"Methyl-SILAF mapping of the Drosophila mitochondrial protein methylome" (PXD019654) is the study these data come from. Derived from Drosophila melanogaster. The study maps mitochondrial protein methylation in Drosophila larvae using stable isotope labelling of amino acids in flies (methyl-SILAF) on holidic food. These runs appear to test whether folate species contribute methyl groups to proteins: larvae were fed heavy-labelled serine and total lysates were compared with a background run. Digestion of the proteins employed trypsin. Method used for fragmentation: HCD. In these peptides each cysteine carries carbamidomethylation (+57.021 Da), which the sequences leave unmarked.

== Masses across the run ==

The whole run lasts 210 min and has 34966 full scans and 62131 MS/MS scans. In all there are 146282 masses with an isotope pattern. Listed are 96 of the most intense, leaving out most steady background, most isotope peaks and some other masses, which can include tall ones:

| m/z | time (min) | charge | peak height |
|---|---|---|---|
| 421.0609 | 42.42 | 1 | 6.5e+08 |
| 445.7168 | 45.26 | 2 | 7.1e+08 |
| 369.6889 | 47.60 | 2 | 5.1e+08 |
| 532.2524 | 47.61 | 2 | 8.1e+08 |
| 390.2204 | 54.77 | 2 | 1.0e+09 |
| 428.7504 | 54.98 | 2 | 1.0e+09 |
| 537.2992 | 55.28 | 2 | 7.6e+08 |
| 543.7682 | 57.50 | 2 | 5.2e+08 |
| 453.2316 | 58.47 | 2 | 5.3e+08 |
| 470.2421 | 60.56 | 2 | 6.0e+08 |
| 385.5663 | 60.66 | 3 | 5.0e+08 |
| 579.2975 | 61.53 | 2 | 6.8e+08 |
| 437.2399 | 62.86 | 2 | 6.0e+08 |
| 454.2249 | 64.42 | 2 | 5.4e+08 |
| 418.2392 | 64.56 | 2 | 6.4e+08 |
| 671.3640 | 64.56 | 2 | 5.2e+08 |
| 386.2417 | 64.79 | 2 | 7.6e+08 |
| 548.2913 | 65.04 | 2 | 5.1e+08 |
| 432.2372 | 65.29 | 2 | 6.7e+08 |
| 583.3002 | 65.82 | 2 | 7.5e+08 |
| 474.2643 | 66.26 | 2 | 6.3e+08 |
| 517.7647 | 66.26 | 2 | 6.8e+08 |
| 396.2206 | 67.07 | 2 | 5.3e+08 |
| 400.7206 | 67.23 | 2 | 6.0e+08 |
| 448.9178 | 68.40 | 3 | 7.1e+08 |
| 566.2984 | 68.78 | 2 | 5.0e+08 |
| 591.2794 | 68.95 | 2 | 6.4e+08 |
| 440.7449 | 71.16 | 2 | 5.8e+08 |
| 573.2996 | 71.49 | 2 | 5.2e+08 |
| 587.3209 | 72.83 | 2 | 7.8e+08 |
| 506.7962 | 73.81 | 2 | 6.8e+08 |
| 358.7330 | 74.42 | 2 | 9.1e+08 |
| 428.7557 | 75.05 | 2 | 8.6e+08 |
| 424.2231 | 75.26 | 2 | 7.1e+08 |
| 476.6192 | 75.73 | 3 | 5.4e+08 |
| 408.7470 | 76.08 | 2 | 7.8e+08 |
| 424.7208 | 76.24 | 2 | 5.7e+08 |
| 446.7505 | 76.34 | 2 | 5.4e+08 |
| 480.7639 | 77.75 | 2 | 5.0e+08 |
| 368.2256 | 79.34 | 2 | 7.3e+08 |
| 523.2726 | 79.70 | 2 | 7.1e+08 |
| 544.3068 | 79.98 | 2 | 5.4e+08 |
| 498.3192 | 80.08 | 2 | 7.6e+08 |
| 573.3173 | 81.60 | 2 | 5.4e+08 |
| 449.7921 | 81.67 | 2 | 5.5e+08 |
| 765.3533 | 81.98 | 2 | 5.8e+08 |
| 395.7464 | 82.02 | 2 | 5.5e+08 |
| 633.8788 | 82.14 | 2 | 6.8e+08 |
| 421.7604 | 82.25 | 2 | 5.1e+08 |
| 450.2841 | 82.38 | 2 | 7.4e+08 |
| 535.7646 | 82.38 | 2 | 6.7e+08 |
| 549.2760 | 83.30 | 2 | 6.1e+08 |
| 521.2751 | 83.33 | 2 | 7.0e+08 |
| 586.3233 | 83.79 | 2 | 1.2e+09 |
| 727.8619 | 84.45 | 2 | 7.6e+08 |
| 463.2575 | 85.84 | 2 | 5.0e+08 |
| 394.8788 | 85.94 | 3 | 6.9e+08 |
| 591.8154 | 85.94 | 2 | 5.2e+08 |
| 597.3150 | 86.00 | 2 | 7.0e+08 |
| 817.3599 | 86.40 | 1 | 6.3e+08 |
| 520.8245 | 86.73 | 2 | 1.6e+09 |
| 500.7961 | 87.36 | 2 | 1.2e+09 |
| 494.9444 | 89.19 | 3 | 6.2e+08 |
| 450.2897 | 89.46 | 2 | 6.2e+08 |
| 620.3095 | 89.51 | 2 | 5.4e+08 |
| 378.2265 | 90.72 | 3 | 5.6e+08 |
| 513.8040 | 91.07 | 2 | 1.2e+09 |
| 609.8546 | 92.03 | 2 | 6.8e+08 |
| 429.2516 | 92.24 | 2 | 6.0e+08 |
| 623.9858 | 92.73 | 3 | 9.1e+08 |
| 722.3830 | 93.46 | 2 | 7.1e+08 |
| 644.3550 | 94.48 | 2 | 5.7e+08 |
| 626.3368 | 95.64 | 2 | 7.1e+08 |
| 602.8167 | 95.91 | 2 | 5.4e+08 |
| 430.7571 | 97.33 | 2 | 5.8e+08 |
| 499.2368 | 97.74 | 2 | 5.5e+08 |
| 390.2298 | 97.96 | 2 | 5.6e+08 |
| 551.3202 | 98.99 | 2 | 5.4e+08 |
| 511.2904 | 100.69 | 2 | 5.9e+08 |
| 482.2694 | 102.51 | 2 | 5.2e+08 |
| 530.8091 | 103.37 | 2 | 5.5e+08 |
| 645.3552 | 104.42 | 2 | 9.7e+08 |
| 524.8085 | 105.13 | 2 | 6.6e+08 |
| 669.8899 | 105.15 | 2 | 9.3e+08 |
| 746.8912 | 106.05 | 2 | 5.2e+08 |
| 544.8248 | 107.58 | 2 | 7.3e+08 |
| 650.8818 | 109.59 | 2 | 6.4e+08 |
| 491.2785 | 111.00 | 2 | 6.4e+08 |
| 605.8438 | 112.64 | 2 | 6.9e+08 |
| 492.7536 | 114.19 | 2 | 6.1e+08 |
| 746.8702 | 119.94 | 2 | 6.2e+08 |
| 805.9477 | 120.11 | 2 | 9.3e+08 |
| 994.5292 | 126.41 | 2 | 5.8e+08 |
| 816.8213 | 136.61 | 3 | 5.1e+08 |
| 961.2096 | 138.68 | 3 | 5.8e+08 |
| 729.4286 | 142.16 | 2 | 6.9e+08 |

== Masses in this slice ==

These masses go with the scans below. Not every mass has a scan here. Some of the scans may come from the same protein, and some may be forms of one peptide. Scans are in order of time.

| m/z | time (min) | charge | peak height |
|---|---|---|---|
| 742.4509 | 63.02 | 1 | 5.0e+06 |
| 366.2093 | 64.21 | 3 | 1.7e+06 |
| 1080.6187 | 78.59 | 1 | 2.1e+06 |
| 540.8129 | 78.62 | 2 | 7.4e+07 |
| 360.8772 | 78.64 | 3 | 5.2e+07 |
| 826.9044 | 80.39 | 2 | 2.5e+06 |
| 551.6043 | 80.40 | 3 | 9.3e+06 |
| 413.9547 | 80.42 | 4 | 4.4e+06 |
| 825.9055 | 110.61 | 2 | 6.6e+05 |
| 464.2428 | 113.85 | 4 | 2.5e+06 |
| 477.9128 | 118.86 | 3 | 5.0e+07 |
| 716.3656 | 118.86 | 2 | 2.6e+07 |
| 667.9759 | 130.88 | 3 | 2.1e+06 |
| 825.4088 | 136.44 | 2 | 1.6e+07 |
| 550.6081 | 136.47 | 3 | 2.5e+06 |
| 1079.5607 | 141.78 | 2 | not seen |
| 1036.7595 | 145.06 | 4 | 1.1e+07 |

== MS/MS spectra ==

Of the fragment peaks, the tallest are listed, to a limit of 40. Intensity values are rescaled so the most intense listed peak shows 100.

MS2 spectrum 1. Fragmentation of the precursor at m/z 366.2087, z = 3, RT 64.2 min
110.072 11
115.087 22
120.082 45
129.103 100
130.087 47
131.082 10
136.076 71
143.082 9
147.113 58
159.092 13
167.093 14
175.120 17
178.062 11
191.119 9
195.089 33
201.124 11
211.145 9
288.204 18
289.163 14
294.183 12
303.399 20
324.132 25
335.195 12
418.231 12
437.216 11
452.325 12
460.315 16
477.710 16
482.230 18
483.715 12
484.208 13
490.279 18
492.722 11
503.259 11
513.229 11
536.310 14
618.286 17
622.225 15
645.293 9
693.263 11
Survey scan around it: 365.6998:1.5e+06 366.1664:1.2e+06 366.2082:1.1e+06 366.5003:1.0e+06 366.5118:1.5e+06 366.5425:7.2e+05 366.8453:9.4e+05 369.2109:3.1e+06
Peptide call: KLPLYM(+15.99)STK, probability 0.99
From: Isocitrate dehydrogenase [NADP] (Idh, B7Z0E0)
Ions assigned:
110.072 11 ?
115.087 22 ?
120.082 45 ?
129.103 100 y(1)-H2O
130.087 47 y(1)-NH3
131.082 10 ?
136.076 71 Y immonium
143.082 9 ?
147.113 58 y(1)
159.092 13 ?
167.093 14 ?
175.120 17 ?
178.062 11 ?
191.119 9 ?
195.089 33 ?
201.124 11 ?
211.145 9 ?
288.204 18 ?
289.163 14 ?
294.183 12 ?
303.399 20 ?
324.132 25 ?
335.195 12 y(3)
418.231 12 y(4)-CH4SO
437.216 11 ?
452.325 12 b(4)
460.315 16 ?
477.710 16 ?
482.230 18 y(4)
483.715 12 ?
484.208 13 ?
490.279 18 ?
492.722 11 ?
503.259 11 ?
513.229 11 ?
536.310 14 ?
618.286 17 ?
622.225 15 ?
645.293 9 y(5)
693.263 11 ?

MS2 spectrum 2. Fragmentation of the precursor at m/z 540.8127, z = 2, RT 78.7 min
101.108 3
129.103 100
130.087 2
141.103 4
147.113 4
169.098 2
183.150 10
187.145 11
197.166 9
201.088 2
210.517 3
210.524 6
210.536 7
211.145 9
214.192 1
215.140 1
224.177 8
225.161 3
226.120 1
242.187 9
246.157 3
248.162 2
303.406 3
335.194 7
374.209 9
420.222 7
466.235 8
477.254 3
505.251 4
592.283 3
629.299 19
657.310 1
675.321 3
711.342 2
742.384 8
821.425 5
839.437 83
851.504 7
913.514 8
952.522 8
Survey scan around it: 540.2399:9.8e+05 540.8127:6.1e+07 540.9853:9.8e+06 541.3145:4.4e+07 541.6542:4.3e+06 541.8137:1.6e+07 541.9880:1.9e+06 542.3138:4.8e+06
Against scan 1, this peptide measures about 15.99 Da lighter. The peaks in common include scan 1's y(1) and y(3). Moved by the same mass: scan 1's y(4) to 466.235, y(5) to 629.299.
Peptide call: KLPLYMSTK, probability 0.99
From: Isocitrate dehydrogenase [NADP] (Idh, B7Z0E0)
Ions assigned:
101.108 3 a(1)
129.103 100 y(1)-H2O
130.087 2 y(1)-NH3
141.103 4 ?
147.113 4 y(1)
169.098 2 ?
183.150 10 LP-CO internal
187.145 11 ?
197.166 9 ?
201.088 2 ?
210.517 3 ?
210.524 6 ?
210.536 7 ?
211.145 9 LP internal
214.192 1 a(2)
215.140 1 ?
224.177 8 b(2)-H2O
225.161 3 b(2)-NH3
226.120 1 ?
242.187 9 b(2)
246.157 3 ?
248.162 2 y(2)
303.406 3 ?
335.194 7 y(3)
374.209 9 PLY internal
420.222 7 y(7) 2+
466.235 8 y(4)
477.254 3 ?
505.251 4 PLYM internal
592.283 3 PLYMS internal
629.299 19 y(5)
657.310 1 ?
675.321 3 ?
711.342 2 ?
742.384 8 y(6)
821.425 5 y(7)-H2O
839.437 83 y(7)
851.504 7 ?
913.514 8 ?
952.522 8 y(8)

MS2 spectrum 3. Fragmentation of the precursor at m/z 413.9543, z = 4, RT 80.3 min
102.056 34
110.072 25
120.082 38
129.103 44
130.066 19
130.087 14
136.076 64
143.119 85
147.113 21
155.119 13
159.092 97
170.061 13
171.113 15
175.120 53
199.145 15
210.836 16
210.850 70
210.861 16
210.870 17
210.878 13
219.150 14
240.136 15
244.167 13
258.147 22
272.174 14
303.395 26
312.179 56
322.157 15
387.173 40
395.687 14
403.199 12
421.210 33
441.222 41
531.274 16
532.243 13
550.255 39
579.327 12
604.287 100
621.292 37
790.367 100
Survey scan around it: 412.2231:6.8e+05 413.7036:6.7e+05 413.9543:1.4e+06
Peptide call: KEYEAAGIWYEHR via the M+1 peak, probability 0.99
From: Isocitrate dehydrogenase [NADP] (Idh, B7Z0E0)
Ions assigned:
102.056 34 E immonium
110.072 25 H immonium
120.082 38 ?
129.103 44 ?
130.066 19 ?
130.087 14 ?
136.076 64 Y immonium
143.119 85 GI-CO internal
147.113 21 ?
155.119 13 ?
159.092 97 W immonium
170.061 13 ?
171.113 15 GI internal
175.120 53 y(1)
199.145 15 ?
210.836 16 ?
210.850 70 ?
210.861 16 ?
210.870 17 ?
210.878 13 ?
219.150 14 ?
240.136 15 b(2)-H2O
244.167 13 ?
258.147 22 b(2)
272.174 14 ?
303.395 26 ?
312.179 56 y(2)
322.157 15 ?
387.173 40 y(5)-NH3 2+
395.687 14 y(5) 2+
403.199 12 b(3)-H2O
421.210 33 b(3)
441.222 41 y(3)
531.274 16 ?
532.243 13 b(4)-H2O
550.255 39 b(4)
579.327 12 ?
604.287 100 y(4)
621.292 37 b(5)
790.367 100 y(5)

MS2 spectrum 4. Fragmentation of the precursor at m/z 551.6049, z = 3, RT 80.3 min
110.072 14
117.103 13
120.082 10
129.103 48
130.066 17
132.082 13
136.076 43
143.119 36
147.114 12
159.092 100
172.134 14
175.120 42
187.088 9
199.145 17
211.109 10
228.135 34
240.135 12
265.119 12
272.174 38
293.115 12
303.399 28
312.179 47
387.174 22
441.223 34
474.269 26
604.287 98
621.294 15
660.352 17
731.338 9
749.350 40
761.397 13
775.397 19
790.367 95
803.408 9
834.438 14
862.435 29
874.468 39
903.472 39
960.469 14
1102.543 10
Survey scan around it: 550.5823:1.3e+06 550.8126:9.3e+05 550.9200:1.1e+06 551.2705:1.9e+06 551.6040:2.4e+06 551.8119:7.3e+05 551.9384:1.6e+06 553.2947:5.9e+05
Peptide call: KEYEAAGIWYEHR via the M+1 peak, probability 0.99
From: Isocitrate dehydrogenase [NADP] (Idh, B7Z0E0)
Ions assigned:
110.072 14 H immonium
117.103 13 ?
120.082 10 ?
129.103 48 ?
130.066 17 ?
132.082 13 ?
136.076 43 Y immonium
143.119 36 ?
147.114 12 ?
159.092 100 W immonium
172.134 14 ?
175.120 42 y(1)
187.088 9 ?
199.145 17 ?
211.109 10 b(3) 2+
228.135 34 ?
240.135 12 b(2)-H2O
265.119 12 EY-CO internal
272.174 38 ?
293.115 12 EY internal
303.399 28 ?
312.179 47 y(2)
387.174 22 y(5)-NH3 2+
441.223 34 y(3)
474.269 26 ?
604.287 98 y(4)
621.294 15 b(5)
660.352 17 ?
731.338 9 b(7)-H2O
749.350 40 b(7)
761.397 13 ?
775.397 19 ?
790.367 95 y(5)
803.408 9 ?
834.438 14 a(8)
862.435 29 b(8)
874.468 39 ?
903.472 39 ?
960.469 14 y(7)
1102.543 10 y(9)

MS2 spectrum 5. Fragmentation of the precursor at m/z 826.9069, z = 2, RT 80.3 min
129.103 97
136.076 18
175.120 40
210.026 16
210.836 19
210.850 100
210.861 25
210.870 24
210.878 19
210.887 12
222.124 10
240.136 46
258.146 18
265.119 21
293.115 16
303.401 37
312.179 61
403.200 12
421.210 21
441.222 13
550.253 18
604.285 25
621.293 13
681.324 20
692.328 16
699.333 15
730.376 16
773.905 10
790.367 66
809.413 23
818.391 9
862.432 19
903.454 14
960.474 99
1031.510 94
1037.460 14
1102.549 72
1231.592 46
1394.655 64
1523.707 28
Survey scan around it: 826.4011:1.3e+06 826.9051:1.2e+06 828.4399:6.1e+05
Peptide call: KEYEAAGIWYEHR via the M+1 peak, probability 0.99
From: Isocitrate dehydrogenase [NADP] (Idh, B7Z0E0)
Ions assigned:
129.103 97 ?
136.076 18 Y immonium
175.120 40 y(1)
210.026 16 ?
210.836 19 ?
210.850 100 ?
210.861 25 ?
210.870 24 ?
210.878 19 ?
210.887 12 ?
222.124 10 ?
240.136 46 b(2)-H2O
258.146 18 b(2)
265.119 21 EY-CO internal
293.115 16 EY internal
303.401 37 ?
312.179 61 y(2)
403.200 12 b(3)-H2O
421.210 21 b(3)
441.222 13 y(3)
550.253 18 b(4)
604.285 25 y(4)
621.293 13 b(5)
681.324 20 ?
692.328 16 b(6)
699.333 15 ?
730.376 16 ?
773.905 10 ?
790.367 66 y(5)
809.413 23 ?
818.391 9 ?
862.432 19 b(8)
903.454 14 y(6)
960.474 99 y(7)
1031.510 94 y(8)
1037.460 14 ?
1102.549 72 y(9)
1231.592 46 y(10)
1394.655 64 y(11)
1523.707 28 y(12)

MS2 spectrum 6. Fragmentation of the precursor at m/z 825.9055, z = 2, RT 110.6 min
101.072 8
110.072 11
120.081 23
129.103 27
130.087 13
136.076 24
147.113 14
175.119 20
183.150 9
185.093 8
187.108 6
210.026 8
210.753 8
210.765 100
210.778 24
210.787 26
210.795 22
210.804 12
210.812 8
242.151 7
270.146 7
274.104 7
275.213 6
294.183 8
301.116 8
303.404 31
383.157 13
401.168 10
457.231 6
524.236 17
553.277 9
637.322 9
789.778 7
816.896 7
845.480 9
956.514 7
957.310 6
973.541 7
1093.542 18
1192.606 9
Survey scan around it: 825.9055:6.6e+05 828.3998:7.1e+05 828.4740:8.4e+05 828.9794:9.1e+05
Peptide call: GTDGQVIDEVIN(+0.98)DFK, probability 0.95
From: Isocitrate dehydrogenase [NADP] (Idh, B7Z0E0)
Ions assigned:
101.072 8 Q immonium
110.072 11 ?
120.081 23 F immonium
129.103 27 y(1)-H2O
130.087 13 y(1)-NH3
136.076 24 ?
147.113 14 y(1)
175.119 20 ?
183.150 9 ?
185.093 8 ?
187.108 6 ?
210.026 8 ?
210.753 8 ?
210.765 100 ?
210.778 24 ?
210.787 26 ?
210.795 22 ?
210.804 12 ?
210.812 8 ?
242.151 7 ?
270.146 7 ?
274.104 7 b(3)
275.213 6 ?
294.183 8 y(2)
301.116 8 DGQ internal
303.404 31 ?
383.157 13 ?
401.168 10 ?
457.231 6 VIDE internal
524.236 17 y(4)
553.277 9 ?
637.322 9 y(5)
789.778 7 ?
816.896 7 precursor-H2O 2+
845.480 9 ?
956.514 7 ?
957.310 6 ?
973.541 7 ?
1093.542 18 y(9)
1192.606 9 y(10)

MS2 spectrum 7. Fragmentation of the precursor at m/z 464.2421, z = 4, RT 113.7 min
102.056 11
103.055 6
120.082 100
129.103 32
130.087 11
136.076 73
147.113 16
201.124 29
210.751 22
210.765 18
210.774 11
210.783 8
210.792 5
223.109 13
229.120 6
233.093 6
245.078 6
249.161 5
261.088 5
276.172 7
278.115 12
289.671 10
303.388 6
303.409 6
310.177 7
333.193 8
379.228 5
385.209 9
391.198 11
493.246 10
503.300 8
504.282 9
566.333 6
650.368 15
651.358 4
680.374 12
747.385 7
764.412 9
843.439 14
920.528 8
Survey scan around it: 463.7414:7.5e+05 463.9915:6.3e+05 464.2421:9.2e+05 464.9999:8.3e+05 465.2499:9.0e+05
Peptide call: FKDIFEDLYNKQYK via the M+3 peak, probability 0.99
From: Isocitrate dehydrogenase [NADP] (Idh, B7Z0E0)
Ions assigned:
102.056 11 E immonium
103.055 6 ?
120.082 100 F immonium
129.103 32 y(1)-H2O
130.087 11 y(1)-NH3
136.076 73 Y immonium
147.113 16 y(1)
201.124 29 DI-CO internal
210.751 22 ?
210.765 18 ?
210.774 11 ?
210.783 8 ?
210.792 5 ?
223.109 13 ?
229.120 6 DI internal
233.093 6 ?
245.078 6 ED internal
249.161 5 ?
261.088 5 ?
276.172 7 b(2)
278.115 12 YN internal
289.671 10 ?
303.388 6 ?
303.409 6 ?
310.177 7 y(2)
333.193 8 ?
379.228 5 ?
385.209 9 ?
391.198 11 b(3)
493.246 10 ?
503.300 8 ?
504.282 9 b(4)
566.333 6 y(4)
650.368 15 ?
651.358 4 b(5)
680.374 12 y(5)
747.385 7 ?
764.412 9 ?
843.439 14 y(6)
920.528 8 ?

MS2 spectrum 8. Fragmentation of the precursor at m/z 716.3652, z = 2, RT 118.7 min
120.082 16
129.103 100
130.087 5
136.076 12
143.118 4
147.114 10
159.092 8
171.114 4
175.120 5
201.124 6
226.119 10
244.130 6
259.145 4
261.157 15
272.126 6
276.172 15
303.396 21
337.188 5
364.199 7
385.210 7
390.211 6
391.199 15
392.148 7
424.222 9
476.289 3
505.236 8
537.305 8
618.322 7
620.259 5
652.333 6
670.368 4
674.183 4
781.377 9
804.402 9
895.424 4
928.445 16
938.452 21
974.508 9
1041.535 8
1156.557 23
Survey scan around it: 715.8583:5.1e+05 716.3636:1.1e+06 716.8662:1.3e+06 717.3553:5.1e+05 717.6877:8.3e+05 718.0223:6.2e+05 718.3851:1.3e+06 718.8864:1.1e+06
Peptide call: FKDIFEDLYNK, probability 0.99
From: Isocitrate dehydrogenase [NADP] (Idh, B7Z0E0)
Ions assigned:
120.082 16 F immonium
129.103 100 y(1)-H2O
130.087 5 y(1)-NH3
136.076 12 Y immonium
143.118 4 ?
147.114 10 y(1)
159.092 8 ?
171.114 4 ?
175.120 5 ?
201.124 6 ?
226.119 10 ?
244.130 6 y(2)-NH3
259.145 4 b(2)-NH3
261.157 15 y(2)
272.126 6 ?
276.172 15 b(2)
303.396 21 ?
337.188 5 ?
364.199 7 ?
385.210 7 ?
390.211 6 ?
391.199 15 b(3)
392.148 7 FED internal
424.222 9 y(3)
476.289 3 ?
505.236 8 ?
537.305 8 y(4)
618.322 7 ?
620.259 5 ?
652.333 6 y(5)
670.368 4 ?
674.183 4 ?
781.377 9 y(6)
804.402 9 ?
895.424 4 b(7)
928.445 16 y(7)
938.452 21 ?
974.508 9 ?
1041.535 8 y(8)
1156.557 23 y(9)

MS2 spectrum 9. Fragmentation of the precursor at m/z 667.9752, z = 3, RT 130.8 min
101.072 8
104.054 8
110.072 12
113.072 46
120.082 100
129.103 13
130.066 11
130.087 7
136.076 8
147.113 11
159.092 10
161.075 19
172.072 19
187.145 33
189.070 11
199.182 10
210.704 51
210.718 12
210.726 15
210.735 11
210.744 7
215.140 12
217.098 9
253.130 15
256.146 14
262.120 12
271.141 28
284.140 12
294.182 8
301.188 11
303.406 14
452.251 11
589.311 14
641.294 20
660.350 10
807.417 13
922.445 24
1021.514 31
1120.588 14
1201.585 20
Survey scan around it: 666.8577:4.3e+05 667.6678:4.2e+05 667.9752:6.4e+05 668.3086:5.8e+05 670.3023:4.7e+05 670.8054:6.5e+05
Peptide call: GMFNTDDSIVDFAHASFK, probability 0.99
From: Isocitrate dehydrogenase [NADP] (Idh, B7Z0E0)
Ions assigned:
101.072 8 ?
104.054 8 M immonium
110.072 12 H immonium
113.072 46 ?
120.082 100 F immonium
129.103 13 y(1)-H2O
130.066 11 ?
130.087 7 y(1)-NH3
136.076 8 ?
147.113 11 y(1)
159.092 10 ?
161.075 19 a(2)
172.072 19 ?
187.145 33 ?
189.070 11 b(2)
199.182 10 ?
210.704 51 ?
210.718 12 ?
210.726 15 ?
210.735 11 ?
210.744 7 ?
215.140 12 ?
217.098 9 ?
253.130 15 ?
256.146 14 ?
262.120 12 ?
271.141 28 ?
284.140 12 ?
294.182 8 y(2)
301.188 11 ?
303.406 14 ?
452.251 11 y(4)
589.311 14 y(5)
641.294 20 ?
660.350 10 y(6)
807.417 13 y(7)
922.445 24 y(8)
1021.514 31 y(9)
1120.588 14 ?
1201.585 20 ?

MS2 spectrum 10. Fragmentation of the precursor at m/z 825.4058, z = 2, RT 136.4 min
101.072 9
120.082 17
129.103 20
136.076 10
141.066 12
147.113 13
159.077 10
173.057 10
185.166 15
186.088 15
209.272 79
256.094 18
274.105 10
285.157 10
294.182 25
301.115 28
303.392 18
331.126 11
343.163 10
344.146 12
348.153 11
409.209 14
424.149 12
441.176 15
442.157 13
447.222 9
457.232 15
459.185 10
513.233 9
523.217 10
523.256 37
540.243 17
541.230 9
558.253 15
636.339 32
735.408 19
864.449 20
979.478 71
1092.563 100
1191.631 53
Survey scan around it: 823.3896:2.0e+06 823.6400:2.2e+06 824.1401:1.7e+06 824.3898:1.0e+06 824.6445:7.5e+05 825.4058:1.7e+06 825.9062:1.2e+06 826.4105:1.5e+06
Compared with scan 6, the neutral mass is about 1.00 Da lighter. The peaks in common include that scan's b(3), y(1) and y(2). Moved by the same mass: scan 6's y(9) to 1092.563, y(10) to 1191.631.
Peptide call: GTDGQVIDEVINDFK, probability 0.99
From: Isocitrate dehydrogenase [NADP] (Idh, B7Z0E0)
Ions assigned:
101.072 9 Q immonium
120.082 17 F immonium
129.103 20 y(1)-H2O
136.076 10 ?
141.066 12 b(2)-H2O
147.113 13 y(1)
159.077 10 b(2)
173.057 10 DG internal
185.166 15 ?
186.088 15 GQ internal
209.272 79 ?
256.094 18 b(3)-H2O
274.105 10 b(3)
285.157 10 GQV internal
294.182 25 y(2)
301.115 28 DGQ internal
303.392 18 ?
331.126 11 b(4)
343.163 10 IND internal
344.146 12 DEV internal
348.153 11 ?
409.209 14 y(3)
424.149 12 ?
441.176 15 b(5)-H2O
442.157 13 b(5)-NH3
447.222 9 ?
457.232 15 VIDE internal
459.185 10 b(5)
513.233 9 ?
523.217 10 ?
523.256 37 y(4)
540.243 17 b(6)-H2O
541.230 9 b(6)-NH3
558.253 15 b(6)
636.339 32 y(5)
735.408 19 y(6)
864.449 20 y(7)
979.478 71 y(8)
1092.563 100 y(9)
1191.631 53 y(10)

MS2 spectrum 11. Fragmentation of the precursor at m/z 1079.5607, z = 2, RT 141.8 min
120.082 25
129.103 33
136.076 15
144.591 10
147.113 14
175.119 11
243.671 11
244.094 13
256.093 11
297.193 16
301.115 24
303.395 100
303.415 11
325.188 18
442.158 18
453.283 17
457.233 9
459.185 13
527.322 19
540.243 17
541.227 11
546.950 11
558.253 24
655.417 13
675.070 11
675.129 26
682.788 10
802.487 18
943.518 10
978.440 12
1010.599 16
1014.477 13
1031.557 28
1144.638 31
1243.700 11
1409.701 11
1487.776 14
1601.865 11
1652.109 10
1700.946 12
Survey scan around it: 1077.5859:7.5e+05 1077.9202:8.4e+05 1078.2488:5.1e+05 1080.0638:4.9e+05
Against scan 10, the neutral mass is about 508.31 Da heavier. Shared peaks include that scan's b(5) and b(6). Moved by the same mass: that scan's y(1) to 655.417 (y(7) here), y(2) to 802.487 (y(8) here), y(4) to 1031.557 (y(10) here), y(5) to 1144.638 (y(11) here), y(6) to 1243.700 (y(12) here).
Peptide call: GTDGQVIDEVINDFKGPGIAL, probability 0.90
From: Isocitrate dehydrogenase [NADP] (Idh, B7Z0E0)
Ions assigned:
120.082 25 F immonium
129.103 33 ?
136.076 15 ?
144.591 10 ?
147.113 14 ?
175.119 11 ?
243.671 11 ?
244.094 13 ?
256.093 11 b(3)-H2O
297.193 16 ?
301.115 24 DGQ internal
303.395 100 ?
303.415 11 ?
325.188 18 GPGI internal
442.158 18 b(5)-NH3
453.283 17 ?
457.233 9 VIDE internal
459.185 13 b(5)
527.322 19 y(6)
540.243 17 b(6)-H2O
541.227 11 b(6)-NH3
546.950 11 ?
558.253 24 b(6)
655.417 13 y(7)
675.070 11 ?
675.129 26 ?
682.788 10 ?
802.487 18 y(8)
943.518 10 ?
978.440 12 ?
1010.599 16 ?
1014.477 13 b(10)
1031.557 28 y(10)
1144.638 31 y(11)
1243.700 11 y(12)
1409.701 11 ?
1487.776 14 y(14)
1601.865 11 ?
1652.109 10 ?
1700.946 12 ?

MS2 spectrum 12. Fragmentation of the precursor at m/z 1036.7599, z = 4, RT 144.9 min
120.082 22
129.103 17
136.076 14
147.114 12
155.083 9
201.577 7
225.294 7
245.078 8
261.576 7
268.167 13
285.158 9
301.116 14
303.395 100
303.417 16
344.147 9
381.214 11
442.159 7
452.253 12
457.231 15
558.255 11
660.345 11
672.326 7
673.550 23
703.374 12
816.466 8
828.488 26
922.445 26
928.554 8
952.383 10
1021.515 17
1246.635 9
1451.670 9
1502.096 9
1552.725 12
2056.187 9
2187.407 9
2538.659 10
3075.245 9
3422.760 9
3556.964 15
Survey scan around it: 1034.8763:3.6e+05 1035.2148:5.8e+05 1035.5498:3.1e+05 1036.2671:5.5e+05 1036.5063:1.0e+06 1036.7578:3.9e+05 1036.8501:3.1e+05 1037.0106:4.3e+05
Peptide call: GTDGQVIDEVINDFKGPGIALGMFNTDDSIVDFAHASFK via the M+3 peak, probability 0.55
From: Isocitrate dehydrogenase [NADP] (Idh, B7Z0E0), if the peptide is right
Ions assigned:
120.082 22 F immonium
129.103 17 y(1)-H2O
136.076 14 ?
147.114 12 y(1)
155.083 9 ?
201.577 7 ?
225.294 7 ?
245.078 8 ?
261.576 7 ?
268.167 13 PGI internal
285.158 9 GQV internal
301.116 14 DGQ internal
303.395 100 ?
303.417 16 ?
344.147 9 DEV internal
381.214 11 y(3)
442.159 7 b(5)-NH3
452.253 12 y(4)
457.231 15 VIDE internal
558.255 11 b(6)
660.345 11 y(6)
672.326 7 ?
673.550 23 ?
703.374 12 ?
816.466 8 ?
828.488 26 ?
922.445 26 y(8)
928.554 8 ?
952.383 10 ?
1021.515 17 y(9)
1246.635 9 ?
1451.670 9 y(13)
1502.096 9 ?
1552.725 12 y(14)
2056.187 9 ?
2187.407 9 ?
2538.659 10 ?
3075.245 9 ?
3422.760 9 ?
3556.964 15 ?

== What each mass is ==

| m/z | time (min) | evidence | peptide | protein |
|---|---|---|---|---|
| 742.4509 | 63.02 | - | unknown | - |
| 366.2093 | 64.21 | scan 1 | KLPLYM(+15.99)STK | Idh |
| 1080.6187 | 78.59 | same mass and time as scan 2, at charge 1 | KLPLYMSTK | Idh |
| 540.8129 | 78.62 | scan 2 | KLPLYMSTK | Idh |
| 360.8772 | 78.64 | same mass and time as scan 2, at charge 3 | KLPLYMSTK | Idh |
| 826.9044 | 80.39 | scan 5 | KEYEAAGIWYEHR via the M+1 peak | Idh |
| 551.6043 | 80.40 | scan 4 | KEYEAAGIWYEHR via the M+1 peak | Idh |
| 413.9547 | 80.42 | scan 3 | KEYEAAGIWYEHR via the M+1 peak | Idh |
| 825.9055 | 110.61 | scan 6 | GTDGQVIDEVIN(+0.98)DFK | Idh |
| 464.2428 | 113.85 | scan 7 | FKDIFEDLYNKQYK via the M+3 peak | Idh |
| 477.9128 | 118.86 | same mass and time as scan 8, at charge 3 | FKDIFEDLYNK | Idh |
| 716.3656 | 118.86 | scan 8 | FKDIFEDLYNK | Idh |
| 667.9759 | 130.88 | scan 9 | GMFNTDDSIVDFAHASFK | Idh |
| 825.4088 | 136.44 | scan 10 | GTDGQVIDEVINDFK | Idh |
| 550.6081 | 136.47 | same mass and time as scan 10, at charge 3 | GTDGQVIDEVINDFK | Idh |
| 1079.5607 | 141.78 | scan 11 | GTDGQVIDEVINDFKGPGIAL | Idh |
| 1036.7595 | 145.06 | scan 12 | GTDGQVIDEVINDFKGPGIALGMFNTDDSIVDFAHASFK via the M+3 peak (uncertain) | Idh, if the peptide is right |

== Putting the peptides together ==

- Scans 1, 2, 3, 4, 5, 6, 7, 8, 9, 10 and 11: 7 peptides of Isocitrate dehydrogenase [NADP] (Idh, B7Z0E0). These scans cover residues 221-259, 265-273 and 284-310 of its 479 residues. Scan 12 may belong here too.